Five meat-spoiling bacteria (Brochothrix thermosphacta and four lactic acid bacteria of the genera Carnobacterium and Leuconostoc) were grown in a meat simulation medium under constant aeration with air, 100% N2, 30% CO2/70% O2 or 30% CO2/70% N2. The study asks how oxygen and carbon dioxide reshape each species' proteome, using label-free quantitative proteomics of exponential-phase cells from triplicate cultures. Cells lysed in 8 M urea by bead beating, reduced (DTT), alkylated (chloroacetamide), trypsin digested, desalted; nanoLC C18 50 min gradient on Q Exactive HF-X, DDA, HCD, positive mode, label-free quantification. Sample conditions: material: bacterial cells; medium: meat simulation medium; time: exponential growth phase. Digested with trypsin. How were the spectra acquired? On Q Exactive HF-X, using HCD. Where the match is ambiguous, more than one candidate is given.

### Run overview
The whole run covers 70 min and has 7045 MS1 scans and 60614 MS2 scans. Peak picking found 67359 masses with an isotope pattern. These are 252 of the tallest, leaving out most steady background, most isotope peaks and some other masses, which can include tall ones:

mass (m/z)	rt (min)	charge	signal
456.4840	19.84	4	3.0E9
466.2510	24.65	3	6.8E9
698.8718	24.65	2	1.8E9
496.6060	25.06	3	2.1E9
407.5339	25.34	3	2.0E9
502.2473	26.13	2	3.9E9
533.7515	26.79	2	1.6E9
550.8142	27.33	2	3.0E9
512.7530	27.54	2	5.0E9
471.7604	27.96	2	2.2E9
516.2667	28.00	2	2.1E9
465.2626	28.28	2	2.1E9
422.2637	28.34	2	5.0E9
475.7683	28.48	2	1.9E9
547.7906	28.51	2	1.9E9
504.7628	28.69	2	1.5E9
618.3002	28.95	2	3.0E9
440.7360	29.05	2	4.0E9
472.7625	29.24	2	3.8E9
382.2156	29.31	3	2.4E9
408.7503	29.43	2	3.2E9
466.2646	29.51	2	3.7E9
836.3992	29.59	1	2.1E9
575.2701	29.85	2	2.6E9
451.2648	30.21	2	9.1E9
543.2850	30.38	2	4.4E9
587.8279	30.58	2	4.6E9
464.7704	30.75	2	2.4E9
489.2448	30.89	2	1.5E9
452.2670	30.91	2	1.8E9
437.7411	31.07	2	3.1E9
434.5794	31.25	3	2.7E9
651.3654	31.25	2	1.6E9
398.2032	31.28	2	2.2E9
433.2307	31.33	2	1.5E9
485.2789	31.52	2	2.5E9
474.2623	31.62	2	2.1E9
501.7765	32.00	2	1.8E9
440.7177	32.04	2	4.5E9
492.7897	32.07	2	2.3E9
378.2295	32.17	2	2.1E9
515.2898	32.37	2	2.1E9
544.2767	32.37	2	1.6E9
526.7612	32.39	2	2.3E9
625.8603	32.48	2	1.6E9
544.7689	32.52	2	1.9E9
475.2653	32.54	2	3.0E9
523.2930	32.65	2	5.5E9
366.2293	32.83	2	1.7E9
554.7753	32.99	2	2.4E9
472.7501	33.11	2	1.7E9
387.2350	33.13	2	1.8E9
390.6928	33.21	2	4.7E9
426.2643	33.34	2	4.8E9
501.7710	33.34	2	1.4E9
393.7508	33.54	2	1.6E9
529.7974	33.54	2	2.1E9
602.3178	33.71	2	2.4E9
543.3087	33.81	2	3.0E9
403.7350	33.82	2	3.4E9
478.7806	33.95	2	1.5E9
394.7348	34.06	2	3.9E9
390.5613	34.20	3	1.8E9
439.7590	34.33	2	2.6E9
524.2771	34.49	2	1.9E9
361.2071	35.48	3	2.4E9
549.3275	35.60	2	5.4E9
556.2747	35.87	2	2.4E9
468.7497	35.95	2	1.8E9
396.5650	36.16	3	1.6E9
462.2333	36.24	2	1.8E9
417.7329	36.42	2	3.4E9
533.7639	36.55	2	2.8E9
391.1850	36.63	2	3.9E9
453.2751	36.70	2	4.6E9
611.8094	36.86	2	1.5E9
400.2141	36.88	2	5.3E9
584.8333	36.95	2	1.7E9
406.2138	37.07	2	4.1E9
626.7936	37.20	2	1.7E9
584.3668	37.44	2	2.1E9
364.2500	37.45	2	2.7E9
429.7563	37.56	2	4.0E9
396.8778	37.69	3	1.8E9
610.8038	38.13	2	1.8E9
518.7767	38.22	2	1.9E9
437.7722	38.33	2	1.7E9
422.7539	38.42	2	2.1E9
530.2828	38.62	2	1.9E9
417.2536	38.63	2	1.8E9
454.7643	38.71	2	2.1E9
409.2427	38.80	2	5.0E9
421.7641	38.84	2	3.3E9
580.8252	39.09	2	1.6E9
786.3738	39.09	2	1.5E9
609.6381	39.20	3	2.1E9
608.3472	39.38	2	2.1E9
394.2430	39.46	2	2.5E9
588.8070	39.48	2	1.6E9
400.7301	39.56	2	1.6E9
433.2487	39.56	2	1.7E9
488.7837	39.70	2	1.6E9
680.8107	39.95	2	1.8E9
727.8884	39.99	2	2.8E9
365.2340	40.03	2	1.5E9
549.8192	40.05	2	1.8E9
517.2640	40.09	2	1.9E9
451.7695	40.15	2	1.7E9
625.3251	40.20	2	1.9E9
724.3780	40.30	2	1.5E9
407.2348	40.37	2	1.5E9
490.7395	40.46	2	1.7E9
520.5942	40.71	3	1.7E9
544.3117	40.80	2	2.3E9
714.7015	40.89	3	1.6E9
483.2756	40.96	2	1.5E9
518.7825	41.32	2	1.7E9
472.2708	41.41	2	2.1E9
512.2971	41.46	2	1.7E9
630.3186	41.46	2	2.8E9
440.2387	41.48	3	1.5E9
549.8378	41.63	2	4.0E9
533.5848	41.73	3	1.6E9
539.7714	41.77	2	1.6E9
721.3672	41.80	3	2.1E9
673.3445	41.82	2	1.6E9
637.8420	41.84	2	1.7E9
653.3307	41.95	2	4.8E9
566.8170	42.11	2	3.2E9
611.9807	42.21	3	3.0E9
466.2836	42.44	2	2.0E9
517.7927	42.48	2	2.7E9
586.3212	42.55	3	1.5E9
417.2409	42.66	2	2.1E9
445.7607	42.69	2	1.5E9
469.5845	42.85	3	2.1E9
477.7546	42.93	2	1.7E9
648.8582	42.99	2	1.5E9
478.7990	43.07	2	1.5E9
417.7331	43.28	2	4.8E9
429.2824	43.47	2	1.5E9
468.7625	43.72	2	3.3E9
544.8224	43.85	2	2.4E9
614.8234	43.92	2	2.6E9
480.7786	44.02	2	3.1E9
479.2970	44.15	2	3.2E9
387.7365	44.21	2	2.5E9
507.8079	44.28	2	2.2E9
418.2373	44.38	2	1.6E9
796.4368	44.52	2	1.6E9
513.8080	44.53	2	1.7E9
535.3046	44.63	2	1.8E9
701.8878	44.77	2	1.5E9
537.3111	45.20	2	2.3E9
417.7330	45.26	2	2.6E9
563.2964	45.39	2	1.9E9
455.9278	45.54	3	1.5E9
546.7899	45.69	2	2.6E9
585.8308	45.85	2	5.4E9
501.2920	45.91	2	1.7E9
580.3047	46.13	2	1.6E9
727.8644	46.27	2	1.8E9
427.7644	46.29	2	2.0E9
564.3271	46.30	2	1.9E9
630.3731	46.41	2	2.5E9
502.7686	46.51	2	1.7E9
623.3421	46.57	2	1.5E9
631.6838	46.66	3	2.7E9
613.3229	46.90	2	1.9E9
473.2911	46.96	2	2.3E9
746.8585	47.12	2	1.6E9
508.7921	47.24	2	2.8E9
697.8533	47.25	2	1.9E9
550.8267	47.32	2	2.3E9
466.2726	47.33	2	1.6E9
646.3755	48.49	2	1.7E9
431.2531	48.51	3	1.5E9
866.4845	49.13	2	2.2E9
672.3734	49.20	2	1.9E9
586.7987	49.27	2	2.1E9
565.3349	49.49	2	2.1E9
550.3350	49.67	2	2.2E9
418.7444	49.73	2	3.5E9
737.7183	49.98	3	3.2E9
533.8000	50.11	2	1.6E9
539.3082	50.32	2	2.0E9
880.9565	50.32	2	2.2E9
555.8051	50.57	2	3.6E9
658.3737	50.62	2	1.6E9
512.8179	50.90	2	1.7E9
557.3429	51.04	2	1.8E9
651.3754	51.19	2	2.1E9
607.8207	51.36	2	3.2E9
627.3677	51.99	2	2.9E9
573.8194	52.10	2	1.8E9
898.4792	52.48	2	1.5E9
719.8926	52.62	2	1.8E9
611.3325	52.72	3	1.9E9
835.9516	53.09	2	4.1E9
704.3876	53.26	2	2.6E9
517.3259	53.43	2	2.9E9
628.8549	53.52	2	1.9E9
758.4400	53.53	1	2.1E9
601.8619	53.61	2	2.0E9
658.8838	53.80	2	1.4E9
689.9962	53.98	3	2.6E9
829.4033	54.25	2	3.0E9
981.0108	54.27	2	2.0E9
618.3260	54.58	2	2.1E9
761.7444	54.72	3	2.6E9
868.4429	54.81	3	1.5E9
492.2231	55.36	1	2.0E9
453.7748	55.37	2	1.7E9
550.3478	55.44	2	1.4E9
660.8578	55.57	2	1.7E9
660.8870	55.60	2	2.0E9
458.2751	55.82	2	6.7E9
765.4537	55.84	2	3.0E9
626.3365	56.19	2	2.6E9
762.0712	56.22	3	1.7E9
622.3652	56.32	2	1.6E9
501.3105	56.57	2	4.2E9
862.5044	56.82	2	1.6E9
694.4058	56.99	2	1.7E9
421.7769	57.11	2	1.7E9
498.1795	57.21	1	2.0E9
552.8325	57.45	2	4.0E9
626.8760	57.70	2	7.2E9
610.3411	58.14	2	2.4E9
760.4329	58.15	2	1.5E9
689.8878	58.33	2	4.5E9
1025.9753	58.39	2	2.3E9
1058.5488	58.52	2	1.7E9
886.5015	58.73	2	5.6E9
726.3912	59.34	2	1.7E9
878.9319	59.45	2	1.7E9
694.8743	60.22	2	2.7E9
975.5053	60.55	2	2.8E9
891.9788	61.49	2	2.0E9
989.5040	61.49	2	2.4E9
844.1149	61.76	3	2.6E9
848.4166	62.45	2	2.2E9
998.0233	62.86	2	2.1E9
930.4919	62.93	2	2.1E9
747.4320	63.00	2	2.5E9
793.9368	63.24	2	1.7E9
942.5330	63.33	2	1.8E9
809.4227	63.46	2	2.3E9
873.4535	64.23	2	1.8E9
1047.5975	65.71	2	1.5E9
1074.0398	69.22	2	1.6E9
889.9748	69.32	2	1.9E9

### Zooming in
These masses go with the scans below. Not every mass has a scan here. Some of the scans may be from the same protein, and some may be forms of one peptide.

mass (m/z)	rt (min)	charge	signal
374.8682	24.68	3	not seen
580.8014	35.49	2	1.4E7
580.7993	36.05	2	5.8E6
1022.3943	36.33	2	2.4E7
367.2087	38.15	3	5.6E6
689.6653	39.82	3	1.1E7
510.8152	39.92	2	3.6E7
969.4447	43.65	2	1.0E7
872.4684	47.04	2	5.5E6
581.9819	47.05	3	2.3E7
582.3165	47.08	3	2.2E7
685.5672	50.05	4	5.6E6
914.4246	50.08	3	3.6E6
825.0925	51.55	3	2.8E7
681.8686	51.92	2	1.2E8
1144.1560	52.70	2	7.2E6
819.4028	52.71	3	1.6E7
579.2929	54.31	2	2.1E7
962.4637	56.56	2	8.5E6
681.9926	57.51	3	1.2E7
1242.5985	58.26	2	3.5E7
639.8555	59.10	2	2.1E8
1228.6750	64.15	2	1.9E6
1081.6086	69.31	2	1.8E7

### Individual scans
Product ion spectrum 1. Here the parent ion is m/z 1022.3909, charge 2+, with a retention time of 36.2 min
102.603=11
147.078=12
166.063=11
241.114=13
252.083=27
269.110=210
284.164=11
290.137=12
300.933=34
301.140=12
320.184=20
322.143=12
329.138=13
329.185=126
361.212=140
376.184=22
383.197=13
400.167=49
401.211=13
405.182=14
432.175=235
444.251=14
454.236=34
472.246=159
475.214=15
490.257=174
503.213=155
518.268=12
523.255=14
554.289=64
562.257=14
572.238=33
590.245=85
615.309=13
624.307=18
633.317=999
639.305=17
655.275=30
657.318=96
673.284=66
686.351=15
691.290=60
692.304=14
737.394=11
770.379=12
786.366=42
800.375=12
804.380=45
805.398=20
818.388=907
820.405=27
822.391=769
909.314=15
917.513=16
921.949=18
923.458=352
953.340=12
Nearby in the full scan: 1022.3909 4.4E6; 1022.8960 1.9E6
Peptide call: not identified

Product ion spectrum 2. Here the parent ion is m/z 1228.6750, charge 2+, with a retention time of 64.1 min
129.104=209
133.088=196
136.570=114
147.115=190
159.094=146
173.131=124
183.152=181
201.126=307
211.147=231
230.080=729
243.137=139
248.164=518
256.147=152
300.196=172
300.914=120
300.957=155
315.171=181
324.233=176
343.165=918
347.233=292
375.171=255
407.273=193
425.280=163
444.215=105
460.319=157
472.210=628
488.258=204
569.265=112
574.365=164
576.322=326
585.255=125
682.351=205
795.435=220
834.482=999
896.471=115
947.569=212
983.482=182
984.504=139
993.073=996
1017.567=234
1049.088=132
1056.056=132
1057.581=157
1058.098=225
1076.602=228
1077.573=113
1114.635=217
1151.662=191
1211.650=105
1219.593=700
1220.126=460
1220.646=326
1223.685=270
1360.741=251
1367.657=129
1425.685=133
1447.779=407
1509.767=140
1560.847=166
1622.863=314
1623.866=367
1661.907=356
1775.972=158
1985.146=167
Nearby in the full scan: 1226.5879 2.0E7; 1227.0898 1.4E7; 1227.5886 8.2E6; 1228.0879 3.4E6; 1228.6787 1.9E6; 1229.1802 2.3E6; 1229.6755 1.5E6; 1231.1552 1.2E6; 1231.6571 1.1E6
Peptide call: NDIEPIITLSHFELPYNLVTK
Conf.: confident
Other possibilities: nothing close
Protein: 6-phospho-beta-glucosidase (KIJ12_09195, A0A9Q3XU34)
Assignments: 147.12 (y1); 248.16 (y2); 347.23 (y3); 460.32 (y4); 574.37 (y5); 834.48 (y7); 947.57 (y8); 1076.60 (y9); 1223.69 (y10); 1360.74 (y11); 1447.78 (y12); 1560.85 (y13); 1661.91 (y14); 1985.15 (y17); 993.07 (y17^2); 230.08 (b2); 343.17 (b3); 472.21 (b4); 569.27 (b5); 682.35 (b6); 795.44 (b7); 1509.77 (b13); 1622.86 (b14); 129.10 (y1-H2O); 1049.09 (y18-NH3^2); 315.17 (a3); 444.22 (a4); 173.13 (int LS-CO); 183.15 (int PI-CO); 201.13 (int LS); 211.15 (int PI); 243.14 (int IE); 324.23 (int PII); 375.17 (int PYN); 425.28 (int PIIT); 488.26 (int LPYN); 1623.87 (b14 13C)

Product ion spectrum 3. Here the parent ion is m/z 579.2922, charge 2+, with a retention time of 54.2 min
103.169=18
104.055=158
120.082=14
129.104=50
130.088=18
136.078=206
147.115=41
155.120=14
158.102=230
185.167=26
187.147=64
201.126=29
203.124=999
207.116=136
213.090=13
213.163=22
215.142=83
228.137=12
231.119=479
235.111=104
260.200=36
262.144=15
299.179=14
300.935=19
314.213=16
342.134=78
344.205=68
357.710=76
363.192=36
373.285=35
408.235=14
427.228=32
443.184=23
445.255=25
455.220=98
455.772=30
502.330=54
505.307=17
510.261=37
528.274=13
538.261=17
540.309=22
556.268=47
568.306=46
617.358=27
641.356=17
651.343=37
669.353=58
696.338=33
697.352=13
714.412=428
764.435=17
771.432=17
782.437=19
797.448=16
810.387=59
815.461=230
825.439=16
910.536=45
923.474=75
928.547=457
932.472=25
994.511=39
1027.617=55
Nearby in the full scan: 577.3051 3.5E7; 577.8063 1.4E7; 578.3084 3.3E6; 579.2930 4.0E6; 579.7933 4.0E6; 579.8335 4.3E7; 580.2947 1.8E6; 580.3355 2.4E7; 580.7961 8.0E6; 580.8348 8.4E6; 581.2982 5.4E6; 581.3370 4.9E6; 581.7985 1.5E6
Peptide call: YALNWFTDK
Conf.: confident
Other possibilities: nothing close
Protein: 6-phospho-beta-glucosidase (KIJ12_09195, A0A9Q3XU34)
Assignments: 147.12 (y1); 262.14 (y2); 363.19 (y3); 510.26 (y4); 696.34 (y5); 810.39 (y6); 923.47 (y7); 994.51 (y8); 235.11 (b2); 129.10 (y1-H2O); 130.09 (y1-NH3); 207.12 (a2); 120.08 (imm. F); 136.08 (imm. Y)
Probably mixed in: MVLTPDEILK (2+, m/z 579.83): 231.12 (b2); 260.20 (y2); 344.21 (b3); 373.29 (y3); 445.26 (b4); 502.33 (y4); 617.36 (y5); 714.41 (y6); 815.46 (y7); 928.55 (y8); 1027.62 (y9)

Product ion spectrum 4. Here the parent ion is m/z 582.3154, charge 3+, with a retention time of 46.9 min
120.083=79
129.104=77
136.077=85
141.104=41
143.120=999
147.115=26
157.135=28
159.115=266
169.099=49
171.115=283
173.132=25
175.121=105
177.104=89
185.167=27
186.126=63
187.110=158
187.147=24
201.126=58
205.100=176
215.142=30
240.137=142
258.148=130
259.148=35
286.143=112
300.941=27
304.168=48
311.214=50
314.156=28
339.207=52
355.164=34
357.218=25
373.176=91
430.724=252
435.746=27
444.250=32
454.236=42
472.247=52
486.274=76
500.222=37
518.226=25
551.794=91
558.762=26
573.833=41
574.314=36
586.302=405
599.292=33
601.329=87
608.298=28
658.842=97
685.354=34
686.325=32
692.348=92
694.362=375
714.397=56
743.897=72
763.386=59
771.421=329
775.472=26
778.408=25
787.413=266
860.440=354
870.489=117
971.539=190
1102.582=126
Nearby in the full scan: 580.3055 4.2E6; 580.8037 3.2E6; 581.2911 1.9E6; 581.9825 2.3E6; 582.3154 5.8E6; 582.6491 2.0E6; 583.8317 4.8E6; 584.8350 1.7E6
Peptide call: GISVADVMTVGKPGQER isolated at M+1
Conf.: confident
Other possibilities: nothing close
Protein: 6-phospho-beta-glucosidase (KIJ12_09195, A0A9Q3XU34)
Assignments: 175.12 (y1); 304.17 (y2); 586.30 (y5); 714.40 (y6); 771.42 (y7); 870.49 (y8); 435.75 (y8^2); 971.54 (y9); 486.27 (y9^2); 1102.58 (y10); 551.79 (y10^2); 601.33 (y11^2); 658.84 (y12^2); 694.36 (y13^2); 743.90 (y14^2); 787.41 (y15^2); 171.12 (b2); 258.15 (b3); 357.22 (b4); 685.35 (y13-H2O^2); 778.41 (y15-H2O^2); 240.14 (b3-H2O); 339.21 (b4-H2O); 143.12 (a2); 159.12 (int SV-CO); 169.10 (int SV-H2O); 173.13 (int IS-CO); 186.13 (int GK); 187.11 (int SV); 201.13 (int IS); 286.14 (int VAD); 373.18 (int SVAD)

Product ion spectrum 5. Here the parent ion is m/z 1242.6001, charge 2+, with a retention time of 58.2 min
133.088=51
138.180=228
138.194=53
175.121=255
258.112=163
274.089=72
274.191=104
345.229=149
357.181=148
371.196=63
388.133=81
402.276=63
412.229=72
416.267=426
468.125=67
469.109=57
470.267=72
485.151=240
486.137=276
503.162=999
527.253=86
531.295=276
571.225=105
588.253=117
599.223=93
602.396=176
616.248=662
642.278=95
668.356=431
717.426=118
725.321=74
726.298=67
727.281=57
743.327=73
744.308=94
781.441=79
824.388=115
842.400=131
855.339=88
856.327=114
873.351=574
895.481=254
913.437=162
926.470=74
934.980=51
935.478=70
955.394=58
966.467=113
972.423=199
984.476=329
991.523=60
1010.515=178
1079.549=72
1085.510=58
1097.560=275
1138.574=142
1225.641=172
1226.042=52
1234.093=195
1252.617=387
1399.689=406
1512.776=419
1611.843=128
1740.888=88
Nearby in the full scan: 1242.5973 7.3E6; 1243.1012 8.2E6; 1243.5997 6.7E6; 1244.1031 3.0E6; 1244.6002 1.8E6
Peptide call: (+27.99)-MNNDIQEVLFNQDNIHDAAVR
Conf.: unlikely
Other possibilities: nothing close
Protein: Hypoxanthine phosphoribosyltransferase (hpt, A0A9Q3XUM9), if the peptide is right
Assignments: 175.12 (y1); 274.19 (y2); 345.23 (y3); 416.27 (y4); 531.30 (y5); 668.36 (y6); 781.44 (y7); 895.48 (y8); 1010.52 (y9); 1138.57 (y10); 1252.62 (y11); 1399.69 (y12); 1512.78 (y13); 1611.84 (y14); 1740.89 (y15); 934.98 (y16^2); 991.52 (y17^2); 274.09 (b2); 388.13 (b3); 503.16 (b4); 616.25 (b5); 744.31 (b6); 873.35 (b7); 972.42 (b8); 1085.51 (b9); 926.47 (y16-NH3^2); 485.15 (b4-H2O); 486.14 (b4-NH3); 599.22 (b5-NH3); 726.30 (b6-H2O); 727.28 (b6-NH3); 855.34 (b7-H2O); 856.33 (b7-NH3); 955.39 (b8-NH3); 588.25 (a5); 1234.09 (parent-NH3^2); 258.11 (int QE); 357.18 (int DIQ); 371.20 (int IQE); 470.27 (int IQEV); 935.48 (y16^2 13C)

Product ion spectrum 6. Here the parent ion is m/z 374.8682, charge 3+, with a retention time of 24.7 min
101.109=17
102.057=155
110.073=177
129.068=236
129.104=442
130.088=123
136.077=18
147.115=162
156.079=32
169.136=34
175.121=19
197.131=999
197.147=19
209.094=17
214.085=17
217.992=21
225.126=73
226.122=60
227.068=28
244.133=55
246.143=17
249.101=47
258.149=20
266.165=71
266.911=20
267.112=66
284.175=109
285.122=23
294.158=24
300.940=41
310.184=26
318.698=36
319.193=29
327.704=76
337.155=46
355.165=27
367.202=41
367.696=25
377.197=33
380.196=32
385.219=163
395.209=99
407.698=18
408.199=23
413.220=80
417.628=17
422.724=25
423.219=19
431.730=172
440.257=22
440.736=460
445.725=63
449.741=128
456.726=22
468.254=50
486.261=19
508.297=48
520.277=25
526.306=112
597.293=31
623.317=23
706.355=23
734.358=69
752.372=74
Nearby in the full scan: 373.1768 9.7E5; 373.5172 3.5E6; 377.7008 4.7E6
Peptide call: QNGIIEYASK
Conf.: likely
Other possibilities: nothing close
Protein: ATP-binding cassette domain-containing protein (MX635_05030, A0AAW8RBZ0, Carnobacterium divergens), if the peptide is right
Assignments: 147.12 (y1); 468.25 (y4); 597.29 (y5); 413.22 (b4); 526.31 (b5); 129.10 (y1-H2O); 130.09 (y1-NH3); 395.21 (b4-H2O); 508.30 (b5-H2O); 101.11 (imm. K); 102.06 (imm. E); 136.08 (imm. Y)

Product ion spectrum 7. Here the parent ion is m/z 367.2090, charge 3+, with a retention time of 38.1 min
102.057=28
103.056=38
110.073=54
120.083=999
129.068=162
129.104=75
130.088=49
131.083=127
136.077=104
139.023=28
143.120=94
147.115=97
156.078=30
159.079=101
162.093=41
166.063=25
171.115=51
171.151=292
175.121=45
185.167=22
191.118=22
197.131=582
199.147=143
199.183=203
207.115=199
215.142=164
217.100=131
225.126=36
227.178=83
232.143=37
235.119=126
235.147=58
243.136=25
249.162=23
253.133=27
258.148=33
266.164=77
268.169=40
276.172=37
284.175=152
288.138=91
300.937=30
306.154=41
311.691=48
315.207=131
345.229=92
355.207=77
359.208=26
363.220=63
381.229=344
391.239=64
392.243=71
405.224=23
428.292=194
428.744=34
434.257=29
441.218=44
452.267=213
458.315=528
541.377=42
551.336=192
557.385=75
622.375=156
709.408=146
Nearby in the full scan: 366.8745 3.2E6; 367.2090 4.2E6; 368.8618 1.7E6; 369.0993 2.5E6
Peptide call: EIFSAVAPHK isolated at M+1
Conf.: probable
Other possibilities: nothing close
Protein: Bifunctional protein FolD (folD, A0A9Q3XUZ9)
Assignments: 147.12 (y1); 284.18 (y2); 381.23 (y3); 191.12 (y3^2); 452.27 (y4); 551.34 (y5); 276.17 (y5^2); 622.38 (y6); 311.69 (y6^2); 709.41 (y7); 355.21 (y7^2); 428.74 (y8^2); 243.14 (b2); 129.10 (y1-H2O); 130.09 (y1-NH3); 266.16 (y2-H2O); 363.22 (y3-H2O); 434.26 (y4-H2O); 225.13 (b2-H2O); 102.06 (a1); 215.14 (a2); 258.15 (int SAV); 268.17 (int VAP); 110.07 (imm. H); 120.08 (imm. F)

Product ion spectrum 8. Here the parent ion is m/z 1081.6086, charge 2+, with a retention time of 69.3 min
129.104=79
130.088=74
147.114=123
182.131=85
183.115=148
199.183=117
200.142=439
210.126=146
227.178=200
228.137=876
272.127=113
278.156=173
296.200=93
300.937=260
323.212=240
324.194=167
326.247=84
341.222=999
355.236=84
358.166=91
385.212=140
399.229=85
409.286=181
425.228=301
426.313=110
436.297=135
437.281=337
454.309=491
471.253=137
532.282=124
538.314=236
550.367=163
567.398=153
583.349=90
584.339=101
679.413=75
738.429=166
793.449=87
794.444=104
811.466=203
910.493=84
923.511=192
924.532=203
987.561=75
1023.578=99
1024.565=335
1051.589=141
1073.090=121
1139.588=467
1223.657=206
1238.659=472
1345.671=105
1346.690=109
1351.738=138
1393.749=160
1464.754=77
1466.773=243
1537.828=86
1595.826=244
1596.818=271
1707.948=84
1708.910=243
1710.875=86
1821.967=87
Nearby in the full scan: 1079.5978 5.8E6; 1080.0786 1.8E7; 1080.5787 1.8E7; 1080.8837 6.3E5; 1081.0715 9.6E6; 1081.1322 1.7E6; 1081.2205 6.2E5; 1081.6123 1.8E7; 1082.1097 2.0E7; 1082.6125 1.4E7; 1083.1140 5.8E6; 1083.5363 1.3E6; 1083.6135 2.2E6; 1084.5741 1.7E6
Peptide call: QVIILEDIVDTGQSLLFMK
Conf.: confident
Other possibilities: nothing close
Protein: Hypoxanthine phosphoribosyltransferase (hpt, A0A9Q3XUM9)
Assignments: 147.11 (y1); 278.16 (y2); 425.23 (y3); 538.31 (y4); 738.43 (y6); 923.51 (y8); 1024.57 (y9); 1139.59 (y10); 1238.66 (y11); 1351.74 (y12); 1466.77 (y13); 1595.83 (y14); 1708.91 (y15); 1821.97 (y16); 228.14 (b2); 341.22 (b3); 454.31 (b4); 567.40 (b5); 811.47 (b7); 129.10 (y1-H2O); 130.09 (y1-NH3); 210.13 (b2-H2O); 323.21 (b3-H2O); 324.19 (b3-NH3); 436.30 (b4-H2O); 437.28 (b4-NH3); 550.37 (b5-NH3); 679.41 (b6-NH3); 793.45 (b7-H2O); 794.44 (b7-NH3); 200.14 (a2); 426.31 (a4); 1073.09 (parent-NH3^2); 199.18 (int II-CO); 227.18 (int II); 326.25 (int VII); 358.17 (int LED); 471.25 (int ILED); 1596.82 (y14 13C)

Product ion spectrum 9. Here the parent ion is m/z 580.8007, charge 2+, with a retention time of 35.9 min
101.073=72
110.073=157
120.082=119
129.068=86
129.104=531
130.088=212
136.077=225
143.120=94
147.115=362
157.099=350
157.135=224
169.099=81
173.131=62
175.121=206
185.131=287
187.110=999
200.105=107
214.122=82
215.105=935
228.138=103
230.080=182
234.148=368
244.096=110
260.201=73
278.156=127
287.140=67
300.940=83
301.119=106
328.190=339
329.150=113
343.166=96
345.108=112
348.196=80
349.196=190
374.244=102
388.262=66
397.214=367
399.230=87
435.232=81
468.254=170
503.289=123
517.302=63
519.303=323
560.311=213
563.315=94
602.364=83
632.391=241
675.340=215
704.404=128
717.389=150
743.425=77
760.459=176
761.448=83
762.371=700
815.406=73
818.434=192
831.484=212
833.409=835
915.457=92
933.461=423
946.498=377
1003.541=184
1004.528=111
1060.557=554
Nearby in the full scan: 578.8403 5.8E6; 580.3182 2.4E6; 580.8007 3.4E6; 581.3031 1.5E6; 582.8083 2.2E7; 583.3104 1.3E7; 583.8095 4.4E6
Peptide call: DVIASN(+0.98)GENLK
Conf.: confident
Other possibilities: nothing close
Protein: 6-phospho-beta-glucosidase (KIJ12_09195, A0A9Q3XU34)
Assignments: 147.12 (y1); 260.20 (y2); 374.24 (y3); 503.29 (y4); 560.31 (y5); 675.34 (y6); 762.37 (y7); 833.41 (y8); 946.50 (y9); 215.11 (b2); 328.19 (b3); 399.23 (b4); 129.10 (y1-H2O); 130.09 (y1-NH3); 815.41 (y8-H2O); 468.25 (b5-H2O); 187.11 (a2); 157.14 (int IA-CO); 185.13 (int IA); 228.14 (int NL); 244.10 (int EN); 301.12 (int GEN)

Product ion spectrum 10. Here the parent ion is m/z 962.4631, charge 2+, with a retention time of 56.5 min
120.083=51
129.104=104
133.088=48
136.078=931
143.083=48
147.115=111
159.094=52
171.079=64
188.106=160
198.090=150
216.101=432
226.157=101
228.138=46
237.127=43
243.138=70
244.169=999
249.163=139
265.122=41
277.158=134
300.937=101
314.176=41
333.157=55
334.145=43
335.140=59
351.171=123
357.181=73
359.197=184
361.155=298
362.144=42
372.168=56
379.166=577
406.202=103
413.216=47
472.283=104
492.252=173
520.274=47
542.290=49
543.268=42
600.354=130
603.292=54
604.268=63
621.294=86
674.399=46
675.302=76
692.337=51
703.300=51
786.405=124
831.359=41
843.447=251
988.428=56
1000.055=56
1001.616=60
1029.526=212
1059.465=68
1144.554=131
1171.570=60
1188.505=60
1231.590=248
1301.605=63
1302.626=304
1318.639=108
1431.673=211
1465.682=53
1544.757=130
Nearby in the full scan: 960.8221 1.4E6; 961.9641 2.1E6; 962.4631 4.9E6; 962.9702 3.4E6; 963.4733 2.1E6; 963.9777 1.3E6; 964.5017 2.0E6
Peptide call: NTYLEASDWGWQIDPK isolated at M+1
Conf.: confident
Other possibilities: nothing close
Protein: 6-phospho-beta-glucosidase (KIJ12_09195, A0A9Q3XU34)
Assignments: 147.12 (y1); 244.17 (y2); 359.20 (y3); 472.28 (y4); 843.45 (y7); 1029.53 (y8); 1144.55 (y9); 1231.59 (y10); 1302.63 (y11); 1431.67 (y12); 1544.76 (y13); 216.10 (b2); 379.17 (b3); 492.25 (b4); 621.29 (b5); 692.34 (b6); 129.10 (y1-H2O); 226.16 (y2-H2O); 198.09 (b2-H2O); 361.16 (b3-H2O); 362.14 (b3-NH3); 604.27 (b5-NH3); 675.30 (b6-NH3); 188.11 (a2); 351.17 (a3); 237.13 (int TY-CO); 243.14 (int LE); 249.16 (int YL-CO); 265.12 (int TY); 277.16 (int YL); 314.18 (int LEA); 357.18 (int QID); 406.20 (int YLE); 136.08 (imm. Y); 159.09 (imm. W)

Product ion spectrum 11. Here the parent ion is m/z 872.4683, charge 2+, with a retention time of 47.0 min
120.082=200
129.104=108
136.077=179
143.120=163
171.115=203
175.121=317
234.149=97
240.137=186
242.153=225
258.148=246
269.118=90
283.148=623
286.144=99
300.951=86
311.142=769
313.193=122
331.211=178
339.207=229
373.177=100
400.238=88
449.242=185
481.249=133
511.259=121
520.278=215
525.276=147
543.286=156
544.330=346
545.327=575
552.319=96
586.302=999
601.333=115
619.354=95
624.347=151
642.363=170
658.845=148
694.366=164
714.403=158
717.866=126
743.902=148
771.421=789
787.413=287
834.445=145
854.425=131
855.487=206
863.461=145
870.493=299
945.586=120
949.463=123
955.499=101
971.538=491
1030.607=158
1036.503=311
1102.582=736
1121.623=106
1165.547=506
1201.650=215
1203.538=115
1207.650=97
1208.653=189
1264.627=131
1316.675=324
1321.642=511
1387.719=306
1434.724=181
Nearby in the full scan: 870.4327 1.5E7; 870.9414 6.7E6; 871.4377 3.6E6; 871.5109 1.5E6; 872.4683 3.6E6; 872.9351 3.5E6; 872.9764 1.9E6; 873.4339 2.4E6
Peptide call: GISVADVMTVGKPGQER
Conf.: confident
Other possibilities: nothing close
Protein: 6-phospho-beta-glucosidase (KIJ12_09195, A0A9Q3XU34)
Assignments: 175.12 (y1); 586.30 (y5); 714.40 (y6); 771.42 (y7); 870.49 (y8); 971.54 (y9); 1102.58 (y10); 1201.65 (y11); 601.33 (y11^2); 1316.68 (y12); 658.85 (y12^2); 1387.72 (y13); 694.37 (y13^2); 743.90 (y14^2); 787.41 (y15^2); 171.12 (b2); 258.15 (b3); 543.29 (b6); 642.36 (b7); 240.14 (b3-H2O); 339.21 (b4-H2O); 525.28 (b6-H2O); 624.35 (b7-H2O); 955.50 (b10-H2O); 143.12 (a2); 863.46 (parent-H2O^2); 286.14 (int VAD); 373.18 (int SVAD)
Probably mixed in: FYIGVESDSQVASQSK (2+, m/z 872.93): 234.15 (y2); 311.14 (b2); 449.24 (y4); 481.25 (b4); 520.28 (y5); 619.35 (y6); 834.45 (y8); 1036.50 (y10); 1165.55 (y11); 1264.63 (y12); 1321.64 (y13); 1434.72 (y14)

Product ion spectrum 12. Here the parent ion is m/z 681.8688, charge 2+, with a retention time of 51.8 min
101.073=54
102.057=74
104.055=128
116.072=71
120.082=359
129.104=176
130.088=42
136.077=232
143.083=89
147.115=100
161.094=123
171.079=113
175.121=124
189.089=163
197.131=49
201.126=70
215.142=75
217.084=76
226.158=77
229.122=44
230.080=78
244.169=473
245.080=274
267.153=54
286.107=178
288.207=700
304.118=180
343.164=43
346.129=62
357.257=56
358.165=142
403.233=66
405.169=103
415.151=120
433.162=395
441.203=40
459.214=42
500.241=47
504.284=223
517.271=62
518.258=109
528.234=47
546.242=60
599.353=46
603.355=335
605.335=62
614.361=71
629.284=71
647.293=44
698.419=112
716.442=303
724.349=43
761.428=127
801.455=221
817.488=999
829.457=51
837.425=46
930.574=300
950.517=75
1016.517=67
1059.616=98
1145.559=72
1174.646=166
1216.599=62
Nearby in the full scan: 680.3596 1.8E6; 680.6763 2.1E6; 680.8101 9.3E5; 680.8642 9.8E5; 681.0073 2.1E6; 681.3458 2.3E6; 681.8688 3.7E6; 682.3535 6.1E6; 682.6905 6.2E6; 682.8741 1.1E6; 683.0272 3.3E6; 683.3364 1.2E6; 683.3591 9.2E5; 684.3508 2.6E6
Peptide call: STDEITLVTDIR
Conf.: confident
Other possibilities: nothing close
Protein: Hypoxanthine phosphoribosyltransferase (hpt, A0A9Q3XUM9)
Assignments: 175.12 (y1); 288.21 (y2); 403.23 (y3); 504.28 (y4); 603.36 (y5); 716.44 (y6); 817.49 (y7); 930.57 (y8); 1059.62 (y9); 1174.65 (y10); 189.09 (b2); 304.12 (b3); 433.16 (b4); 647.29 (b6); 171.08 (b2-H2O); 286.11 (b3-H2O); 415.15 (b4-H2O); 528.23 (b5-H2O); 629.28 (b6-H2O); 161.09 (a2); 405.17 (a4); 197.13 (int IT-H2O); 201.13 (int VT); 215.14 (int IT); 217.08 (int TD); 229.12 (int DI); 245.08 (int DE); 346.13 (int TDE); 358.17 (int DEI); 459.21 (int TDEI); 102.06 (imm. E)

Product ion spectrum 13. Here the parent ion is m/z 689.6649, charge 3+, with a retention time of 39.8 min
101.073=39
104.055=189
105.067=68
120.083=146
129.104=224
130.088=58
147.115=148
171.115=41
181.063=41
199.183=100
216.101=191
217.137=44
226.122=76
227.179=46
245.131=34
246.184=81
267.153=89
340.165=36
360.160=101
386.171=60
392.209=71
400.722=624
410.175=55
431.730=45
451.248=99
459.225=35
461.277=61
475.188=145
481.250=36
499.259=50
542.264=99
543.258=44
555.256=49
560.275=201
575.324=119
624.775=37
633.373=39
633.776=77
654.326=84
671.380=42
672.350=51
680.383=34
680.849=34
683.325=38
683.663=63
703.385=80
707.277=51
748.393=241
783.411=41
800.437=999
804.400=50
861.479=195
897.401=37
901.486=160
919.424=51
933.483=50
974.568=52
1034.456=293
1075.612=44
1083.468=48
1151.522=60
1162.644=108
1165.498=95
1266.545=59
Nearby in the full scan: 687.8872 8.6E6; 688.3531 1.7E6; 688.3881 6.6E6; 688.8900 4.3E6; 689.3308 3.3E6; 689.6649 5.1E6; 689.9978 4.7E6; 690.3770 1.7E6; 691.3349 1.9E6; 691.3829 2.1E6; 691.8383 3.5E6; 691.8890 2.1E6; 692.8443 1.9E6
Peptide call: KNSETPFDDMTPQNSQVK isolated at M+1
Conf.: confident
Other possibilities: nothing close
Protein: 6-phospho-beta-glucosidase (KIJ12_09195, A0A9Q3XU34)
Assignments: 147.12 (y1); 246.18 (y2); 461.28 (y4); 575.32 (y5); 703.39 (y6); 800.44 (y7); 400.72 (y7^2); 901.49 (y8); 451.25 (y8^2); 459.23 (b4); 560.28 (b5); 804.40 (b7); 919.42 (b8); 1034.46 (b9); 1165.50 (b10); 1266.55 (b11); 633.78 (b11^2); 129.10 (y1-H2O); 130.09 (y1-NH3); 783.41 (y7-NH3); 392.21 (y7-NH3^2); 226.12 (b2-NH3); 542.26 (b5-H2O); 624.78 (b11-H2O^2); 683.33 (parent-H2O^3); 216.10 (int SQ); 217.14 (int PF-CO); 245.13 (int PF); 340.17 (int PQN); 360.16 (int PFD); 475.19 (int PFDD); 555.26 (int PQNSQ); 654.33 (int PQNSQV); 707.28 (int PFDDMT); 101.07 (imm. Q); 104.06 (imm. M); 120.08 (imm. F); 683.66 (parent-H2O^3 13C)

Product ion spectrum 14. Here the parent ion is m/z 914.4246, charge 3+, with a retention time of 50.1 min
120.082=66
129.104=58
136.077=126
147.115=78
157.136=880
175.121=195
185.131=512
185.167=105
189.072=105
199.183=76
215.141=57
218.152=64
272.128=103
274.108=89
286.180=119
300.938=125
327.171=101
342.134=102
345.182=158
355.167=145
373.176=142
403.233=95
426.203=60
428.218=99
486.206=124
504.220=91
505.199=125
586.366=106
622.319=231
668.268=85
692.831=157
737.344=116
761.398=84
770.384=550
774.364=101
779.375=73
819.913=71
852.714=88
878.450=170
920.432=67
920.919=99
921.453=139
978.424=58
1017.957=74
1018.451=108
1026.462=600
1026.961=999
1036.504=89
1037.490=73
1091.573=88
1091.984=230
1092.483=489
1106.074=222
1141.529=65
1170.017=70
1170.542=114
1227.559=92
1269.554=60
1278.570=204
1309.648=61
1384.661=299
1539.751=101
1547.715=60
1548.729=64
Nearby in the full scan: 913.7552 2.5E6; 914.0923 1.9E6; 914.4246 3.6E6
Peptide call: AITN(+0.98)GVMPDEYYPNHDAIDFYHR isolated at M+2
Conf.: probable
Other possibilities: nothing close
Protein: 6-phospho-beta-glucosidase (KIJ12_09195, A0A9Q3XU34)
Assignments: 175.12 (y1); 622.32 (y4); 737.34 (y5); 1036.50 (y8); 1384.66 (y11); 692.83 (y11^2); 1547.72 (y12); 774.36 (y12^2); 920.43 (y14^2); 1026.46 (y16^2); 1091.98 (y17^2); 1141.53 (y18^2); 1170.02 (y19^2); 1227.56 (y20^2); 185.13 (b2); 286.18 (b3); 1017.96 (y16-NH3^2); 1269.55 (y21-NH3^2); 157.14 (a2); 272.13 (int N(+0.98)GV); 274.11 (int TN(+0.98)G); 342.13 (int PDE); 373.18 (int TN(+0.98)GV); 505.20 (int PDEY); 668.27 (int PDEYY); 120.08 (imm. F); 136.08 (imm. Y); 1018.45 (y16-NH3^2 13C); 1026.96 (y16^2 13C); 1092.48 (y17^2 13C); 1548.73 (y12 13C)

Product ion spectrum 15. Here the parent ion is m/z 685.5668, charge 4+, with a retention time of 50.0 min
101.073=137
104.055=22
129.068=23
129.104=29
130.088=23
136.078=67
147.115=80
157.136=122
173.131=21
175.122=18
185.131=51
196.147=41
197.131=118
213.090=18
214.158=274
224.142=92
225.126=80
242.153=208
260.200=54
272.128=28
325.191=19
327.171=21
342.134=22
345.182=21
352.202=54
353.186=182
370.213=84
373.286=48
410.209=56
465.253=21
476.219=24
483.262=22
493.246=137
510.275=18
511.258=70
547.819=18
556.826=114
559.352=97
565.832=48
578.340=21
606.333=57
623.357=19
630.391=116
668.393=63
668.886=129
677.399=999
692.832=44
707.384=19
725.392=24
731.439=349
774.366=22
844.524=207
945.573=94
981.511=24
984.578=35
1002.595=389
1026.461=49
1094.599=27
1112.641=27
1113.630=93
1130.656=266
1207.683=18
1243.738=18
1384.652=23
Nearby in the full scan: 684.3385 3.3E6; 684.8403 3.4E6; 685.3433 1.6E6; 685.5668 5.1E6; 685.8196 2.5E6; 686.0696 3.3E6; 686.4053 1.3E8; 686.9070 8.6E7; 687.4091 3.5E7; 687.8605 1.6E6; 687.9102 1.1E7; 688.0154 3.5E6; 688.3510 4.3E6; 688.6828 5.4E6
Peptide call: AITN(+0.98)GVMPDEYYPNHDAIDFYHR
Conf.: possible
Other possibilities: nothing close
Protein: 6-phospho-beta-glucosidase (KIJ12_09195, A0A9Q3XU34), if the peptide is right
Assignments: 175.12 (y1); 1384.65 (y11); 692.83 (y11^2); 774.37 (y12^2); 1026.46 (y16^2); 185.13 (b2); 157.14 (a2); 104.06 (imm. M); 136.08 (imm. Y)

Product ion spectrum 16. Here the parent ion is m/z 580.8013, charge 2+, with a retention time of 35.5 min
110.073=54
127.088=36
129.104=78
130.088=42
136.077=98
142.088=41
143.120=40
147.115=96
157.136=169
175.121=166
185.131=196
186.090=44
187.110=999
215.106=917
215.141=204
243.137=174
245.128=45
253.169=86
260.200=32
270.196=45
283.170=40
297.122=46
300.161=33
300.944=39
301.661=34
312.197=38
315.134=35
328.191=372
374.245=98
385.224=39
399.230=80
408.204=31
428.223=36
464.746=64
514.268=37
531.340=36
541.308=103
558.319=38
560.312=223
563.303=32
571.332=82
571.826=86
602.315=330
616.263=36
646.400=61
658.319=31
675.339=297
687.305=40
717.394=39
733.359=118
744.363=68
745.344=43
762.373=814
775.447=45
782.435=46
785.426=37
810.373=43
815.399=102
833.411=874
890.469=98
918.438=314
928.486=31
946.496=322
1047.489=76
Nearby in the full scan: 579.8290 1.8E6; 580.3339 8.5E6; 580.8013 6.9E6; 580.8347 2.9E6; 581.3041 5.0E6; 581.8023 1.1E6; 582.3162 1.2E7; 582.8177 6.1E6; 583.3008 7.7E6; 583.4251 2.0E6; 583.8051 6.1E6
Same precursor as scan 9 and at about the same time. Recurring here: that scan's y1, y2, y3, y5, y6, y7, y8 and y9.
Peptide call: DVIASN(+0.98)GENLK
Conf.: confident
Other possibilities: nothing close
Protein: 6-phospho-beta-glucosidase (KIJ12_09195, A0A9Q3XU34)
Assignments: 147.12 (y1); 260.20 (y2); 374.25 (y3); 560.31 (y5); 675.34 (y6); 762.37 (y7); 833.41 (y8); 946.50 (y9); 215.11 (b2); 328.19 (b3); 399.23 (b4); 658.32 (b7); 129.10 (y1-H2O); 130.09 (y1-NH3); 744.36 (y7-H2O); 745.34 (y7-NH3); 815.40 (y8-H2O); 408.20 (y8-H2O^2); 928.49 (y9-H2O); 464.75 (y9-H2O^2); 187.11 (a2); 157.14 (int IA-CO); 185.13 (int IA)

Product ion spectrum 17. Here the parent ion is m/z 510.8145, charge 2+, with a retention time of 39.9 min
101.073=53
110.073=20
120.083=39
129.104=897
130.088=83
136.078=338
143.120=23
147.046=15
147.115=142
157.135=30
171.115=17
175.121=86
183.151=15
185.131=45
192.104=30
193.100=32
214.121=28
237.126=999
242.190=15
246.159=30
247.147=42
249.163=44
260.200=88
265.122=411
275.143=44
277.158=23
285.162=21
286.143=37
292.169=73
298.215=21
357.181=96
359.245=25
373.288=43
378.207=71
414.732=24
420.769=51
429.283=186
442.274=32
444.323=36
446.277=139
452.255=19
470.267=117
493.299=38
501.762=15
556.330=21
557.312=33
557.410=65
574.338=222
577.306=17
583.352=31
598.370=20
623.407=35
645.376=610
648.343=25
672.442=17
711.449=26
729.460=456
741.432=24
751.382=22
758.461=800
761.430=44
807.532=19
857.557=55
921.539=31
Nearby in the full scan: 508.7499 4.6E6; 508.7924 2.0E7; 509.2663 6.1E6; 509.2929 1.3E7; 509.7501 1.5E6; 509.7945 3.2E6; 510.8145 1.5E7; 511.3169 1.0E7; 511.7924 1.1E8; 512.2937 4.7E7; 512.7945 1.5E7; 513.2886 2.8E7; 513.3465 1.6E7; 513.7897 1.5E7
Peptide call: YKGDIALLK
Conf.: confident
Other possibilities: nothing close
Protein: 6-phospho-beta-glucosidase (KIJ12_09195, A0A9Q3XU34)
Assignments: 147.12 (y1); 260.20 (y2); 373.29 (y3); 444.32 (y4); 557.41 (y5); 672.44 (y6); 729.46 (y7); 857.56 (y8); 429.28 (y8^2); 292.17 (b2); 577.31 (b5); 648.34 (b6); 761.43 (b7); 129.10 (y1-H2O); 130.09 (y1-NH3); 242.19 (y2-H2O); 711.45 (y7-H2O); 420.77 (y8-NH3^2); 275.14 (b2-NH3); 286.14 (int GDI); 298.22 (int IAL); 357.18 (int GDIA); 136.08 (imm. Y)
Probably mixed in: TYLAQSLAR (2+, m/z 511.79): 175.12 (y1); 246.16 (y2); 265.12 (b2); 359.25 (y3); 378.21 (b3); 446.28 (y4); 574.34 (y5); 645.38 (y6); 758.46 (y7)

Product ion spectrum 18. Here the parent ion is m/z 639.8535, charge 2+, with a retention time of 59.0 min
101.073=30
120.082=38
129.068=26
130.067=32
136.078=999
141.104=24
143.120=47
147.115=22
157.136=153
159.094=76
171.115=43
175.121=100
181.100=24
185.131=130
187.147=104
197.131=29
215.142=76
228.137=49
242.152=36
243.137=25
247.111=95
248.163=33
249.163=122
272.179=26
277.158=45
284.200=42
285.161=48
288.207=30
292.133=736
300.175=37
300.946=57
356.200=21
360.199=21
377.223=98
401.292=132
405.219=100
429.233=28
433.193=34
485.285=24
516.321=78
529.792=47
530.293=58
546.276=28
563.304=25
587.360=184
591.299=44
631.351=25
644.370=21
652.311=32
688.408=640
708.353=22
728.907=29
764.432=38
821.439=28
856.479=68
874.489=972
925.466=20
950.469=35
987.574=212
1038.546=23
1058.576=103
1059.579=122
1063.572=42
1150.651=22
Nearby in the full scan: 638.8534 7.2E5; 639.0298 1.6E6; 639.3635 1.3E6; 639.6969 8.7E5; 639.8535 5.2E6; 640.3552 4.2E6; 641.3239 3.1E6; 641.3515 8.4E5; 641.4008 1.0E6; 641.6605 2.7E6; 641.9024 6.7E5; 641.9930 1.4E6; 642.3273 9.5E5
Peptide call: GAYLWTADLLR
Conf.: confident
Other possibilities: nothing close
Protein: Hypoxanthine phosphoribosyltransferase (hpt, A0A9Q3XUM9)
Assignments: 175.12 (y1); 288.21 (y2); 401.29 (y3); 516.32 (y4); 587.36 (y5); 688.41 (y6); 874.49 (y7); 987.57 (y8); 1150.65 (y9); 129.07 (b2); 292.13 (b3); 405.22 (b4); 591.30 (b5); 856.48 (y7-H2O); 429.23 (y7-NH3^2); 485.29 (y8-H2O^2); 101.07 (a2); 377.22 (a4); 563.30 (a5); 249.16 (int YL-CO); 272.18 (int LW-CO); 277.16 (int YL); 300.18 (int LW); 136.08 (imm. Y); 159.09 (imm. W)

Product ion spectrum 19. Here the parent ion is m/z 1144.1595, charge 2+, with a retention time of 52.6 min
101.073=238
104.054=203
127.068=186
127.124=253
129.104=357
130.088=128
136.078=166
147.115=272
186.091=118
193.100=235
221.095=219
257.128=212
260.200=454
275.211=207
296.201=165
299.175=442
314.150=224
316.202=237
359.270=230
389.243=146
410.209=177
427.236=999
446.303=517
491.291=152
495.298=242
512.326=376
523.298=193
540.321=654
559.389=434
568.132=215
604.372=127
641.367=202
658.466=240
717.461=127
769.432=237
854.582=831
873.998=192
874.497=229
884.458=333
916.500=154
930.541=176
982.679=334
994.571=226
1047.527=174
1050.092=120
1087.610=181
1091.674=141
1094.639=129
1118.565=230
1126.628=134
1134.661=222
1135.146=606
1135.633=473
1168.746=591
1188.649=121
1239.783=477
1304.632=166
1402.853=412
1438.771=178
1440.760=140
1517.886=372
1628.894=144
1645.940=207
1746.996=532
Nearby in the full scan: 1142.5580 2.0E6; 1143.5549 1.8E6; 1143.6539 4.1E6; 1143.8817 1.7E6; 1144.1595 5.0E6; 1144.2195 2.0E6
Peptide call: LGQQITQDYAGEKPVVLSVLK isolated at M+1
Conf.: confident
Other possibilities: nothing close
Protein: Hypoxanthine phosphoribosyltransferase (hpt, A0A9Q3XUM9)
Assignments: 147.12 (y1); 260.20 (y2); 359.27 (y3); 446.30 (y4); 559.39 (y5); 854.58 (y8); 982.68 (y9); 1168.75 (y11); 1239.78 (y12); 1402.85 (y13); 1517.89 (y14); 1645.94 (y15); 1747.00 (y16); 874.00 (y16^2); 930.54 (y17^2); 994.57 (y18^2); 299.18 (b3); 427.24 (b4); 540.32 (b5); 641.37 (b6); 769.43 (b7); 884.46 (b8); 1047.53 (b9); 1118.57 (b10); 1304.63 (b12); 129.10 (y1-H2O); 130.09 (y1-NH3); 1050.09 (y19-NH3^2); 410.21 (b4-NH3); 523.30 (b5-NH3); 512.33 (a5); 1135.15 (parent-NH3^2); 186.09 (int GQ); 257.13 (int QQ); 296.20 (int PVV); 314.15 (int GQQ); 101.07 (imm. Q); 136.08 (imm. Y); 874.50 (y16^2 13C)

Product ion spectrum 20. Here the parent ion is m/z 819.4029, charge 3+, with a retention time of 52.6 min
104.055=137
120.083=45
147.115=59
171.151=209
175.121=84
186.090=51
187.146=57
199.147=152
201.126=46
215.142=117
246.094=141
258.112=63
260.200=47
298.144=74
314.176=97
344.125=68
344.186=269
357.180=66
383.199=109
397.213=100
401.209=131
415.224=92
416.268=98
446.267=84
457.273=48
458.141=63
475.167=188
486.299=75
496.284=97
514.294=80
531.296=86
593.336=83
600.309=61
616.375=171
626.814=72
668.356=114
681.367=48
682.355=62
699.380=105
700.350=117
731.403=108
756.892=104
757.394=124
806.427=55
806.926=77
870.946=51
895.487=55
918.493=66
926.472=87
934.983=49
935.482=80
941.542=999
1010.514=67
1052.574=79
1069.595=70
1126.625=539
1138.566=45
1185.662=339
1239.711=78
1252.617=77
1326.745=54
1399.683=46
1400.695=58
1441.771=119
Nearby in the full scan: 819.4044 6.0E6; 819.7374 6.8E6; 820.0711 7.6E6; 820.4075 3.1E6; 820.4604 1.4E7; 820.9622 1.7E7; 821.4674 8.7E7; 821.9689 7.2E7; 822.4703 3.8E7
Peptide call: MNNDIQEVLFNQDNIHDAAVR
Conf.: confident
Other possibilities: nothing close
Protein: Hypoxanthine phosphoribosyltransferase (hpt, A0A9Q3XUM9)
Assignments: 175.12 (y1); 416.27 (y4); 531.30 (y5); 668.36 (y6); 895.49 (y8); 1010.51 (y9); 1138.57 (y10); 1252.62 (y11); 626.81 (y11^2); 1399.68 (y12); 700.35 (y12^2); 756.89 (y13^2); 806.43 (y14^2); 870.95 (y15^2); 934.98 (y16^2); 246.09 (b2); 475.17 (b4); 926.47 (y16-NH3^2); 458.14 (b4-NH3); 258.11 (int DAA); 344.13 (int NND); 357.18 (int DIQ); 104.06 (imm. M); 120.08 (imm. F); 757.39 (y13^2 13C); 806.93 (y14^2 13C); 935.48 (y16^2 13C); 1400.70 (y12 13C)

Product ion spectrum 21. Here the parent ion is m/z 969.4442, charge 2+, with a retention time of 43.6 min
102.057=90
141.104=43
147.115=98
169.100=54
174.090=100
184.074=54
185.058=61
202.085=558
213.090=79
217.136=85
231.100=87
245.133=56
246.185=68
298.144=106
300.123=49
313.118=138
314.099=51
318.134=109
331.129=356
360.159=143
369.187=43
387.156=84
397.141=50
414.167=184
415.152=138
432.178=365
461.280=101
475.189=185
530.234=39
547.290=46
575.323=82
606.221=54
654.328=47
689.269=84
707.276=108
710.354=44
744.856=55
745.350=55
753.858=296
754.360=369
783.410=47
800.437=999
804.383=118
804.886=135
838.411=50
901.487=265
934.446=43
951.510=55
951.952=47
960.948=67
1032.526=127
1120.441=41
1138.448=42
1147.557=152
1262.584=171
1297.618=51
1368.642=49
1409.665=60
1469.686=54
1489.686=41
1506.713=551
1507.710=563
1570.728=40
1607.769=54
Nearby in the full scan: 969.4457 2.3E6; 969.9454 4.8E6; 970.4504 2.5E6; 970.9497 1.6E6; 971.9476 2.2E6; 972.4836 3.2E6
Peptide call: NSETPFDDMTPQNSQVK
Conf.: confident
Other possibilities: nothing close
Protein: 6-phospho-beta-glucosidase (KIJ12_09195, A0A9Q3XU34)
Assignments: 147.12 (y1); 246.19 (y2); 461.28 (y4); 575.32 (y5); 800.44 (y7); 901.49 (y8); 1032.53 (y9); 1147.56 (y10); 1262.58 (y11); 1409.67 (y12); 1506.71 (y13); 753.86 (y13^2); 1607.77 (y14); 804.38 (y14^2); 202.09 (b2); 331.13 (b3); 432.18 (b4); 1138.45 (b10); 783.41 (y7-NH3); 1489.69 (y13-NH3); 744.86 (y13-H2O^2); 745.35 (y13-NH3^2); 184.07 (b2-H2O); 185.06 (b2-NH3); 313.12 (b3-H2O); 314.10 (b3-NH3); 414.17 (b4-H2O); 415.15 (b4-NH3); 1120.44 (b10-H2O); 174.09 (a2); 213.09 (int ET-H2O); 217.14 (int PF-CO); 231.10 (int ET); 245.13 (int PF); 300.12 (int SET-H2O); 318.13 (int SET); 360.16 (int PFD); 475.19 (int PFDD); 654.33 (int PQNSQV); 707.28 (int PFDDMT); 102.06 (imm. E); 754.36 (y13^2 13C); 804.89 (y14^2 13C); 1507.71 (y13 13C)

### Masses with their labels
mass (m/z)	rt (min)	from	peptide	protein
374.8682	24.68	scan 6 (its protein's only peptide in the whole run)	QNGIIEYASK (uncertain)	ATP-binding cassette domain-containing protein (A0AAW8RBZ0), if the peptide is right (rests on one peptide)
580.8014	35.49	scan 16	DVIASN(+0.98)GENLK	6-phospho-beta-glucosidase (A0A9Q3XU34)
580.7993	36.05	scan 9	DVIASN(+0.98)GENLK	6-phospho-beta-glucosidase (A0A9Q3XU34)
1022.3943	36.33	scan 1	unknown	-
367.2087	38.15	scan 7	EIFSAVAPHK isolated at M+1	folD
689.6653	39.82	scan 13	KNSETPFDDMTPQNSQVK isolated at M+1	6-phospho-beta-glucosidase (A0A9Q3XU34)
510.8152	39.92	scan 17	YKGDIALLK	6-phospho-beta-glucosidase (A0A9Q3XU34)
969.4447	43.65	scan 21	NSETPFDDMTPQNSQVK	6-phospho-beta-glucosidase (A0A9Q3XU34)
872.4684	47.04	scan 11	GISVADVMTVGKPGQER	6-phospho-beta-glucosidase (A0A9Q3XU34)
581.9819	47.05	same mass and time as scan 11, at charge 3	GISVADVMTVGKPGQER	6-phospho-beta-glucosidase (A0A9Q3XU34)
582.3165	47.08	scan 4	GISVADVMTVGKPGQER isolated at M+1	6-phospho-beta-glucosidase (A0A9Q3XU34)
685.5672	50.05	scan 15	AITN(+0.98)GVMPDEYYPNHDAIDFYHR (uncertain)	6-phospho-beta-glucosidase (A0A9Q3XU34), if the peptide is right
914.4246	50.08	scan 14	AITN(+0.98)GVMPDEYYPNHDAIDFYHR isolated at M+2	6-phospho-beta-glucosidase (A0A9Q3XU34)
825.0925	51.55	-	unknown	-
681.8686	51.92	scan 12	STDEITLVTDIR	hpt
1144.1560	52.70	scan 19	LGQQITQDYAGEKPVVLSVLK isolated at M+1	hpt
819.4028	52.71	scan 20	MNNDIQEVLFNQDNIHDAAVR	hpt
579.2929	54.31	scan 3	YALNWFTDK	6-phospho-beta-glucosidase (A0A9Q3XU34)
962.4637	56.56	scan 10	NTYLEASDWGWQIDPK isolated at M+1	6-phospho-beta-glucosidase (A0A9Q3XU34)
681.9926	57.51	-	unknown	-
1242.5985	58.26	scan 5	(+27.99)-MNNDIQEVLFNQDNIHDAAVR (only a guess)	hpt, if the peptide is right
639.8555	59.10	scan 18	GAYLWTADLLR	hpt
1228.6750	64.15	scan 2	NDIEPIITLSHFELPYNLVTK	6-phospho-beta-glucosidase (A0A9Q3XU34)
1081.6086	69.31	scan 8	QVIILEDIVDTGQSLLFMK	hpt

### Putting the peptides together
- Scans 2, 3, 4, 9, 10, 11, 13, 14, 16, 17 and 21: 9 peptides of 6-phospho-beta-glucosidase (KIJ12_09195, A0A9Q3XU34). These scans cover residues 30-78, 121-141, 321-354, 358-366 and 468-478 of its 478 residues. Scan 15 may belong here too.
- Scans 8, 12, 18, 19 and 20: 5 peptides of Hypoxanthine phosphoribosyltransferase (hpt, A0A9Q3XUM9). These scans cover residues 1-53, 75-86 and 93-111 of its 179 residues. Scan 5 may belong here too.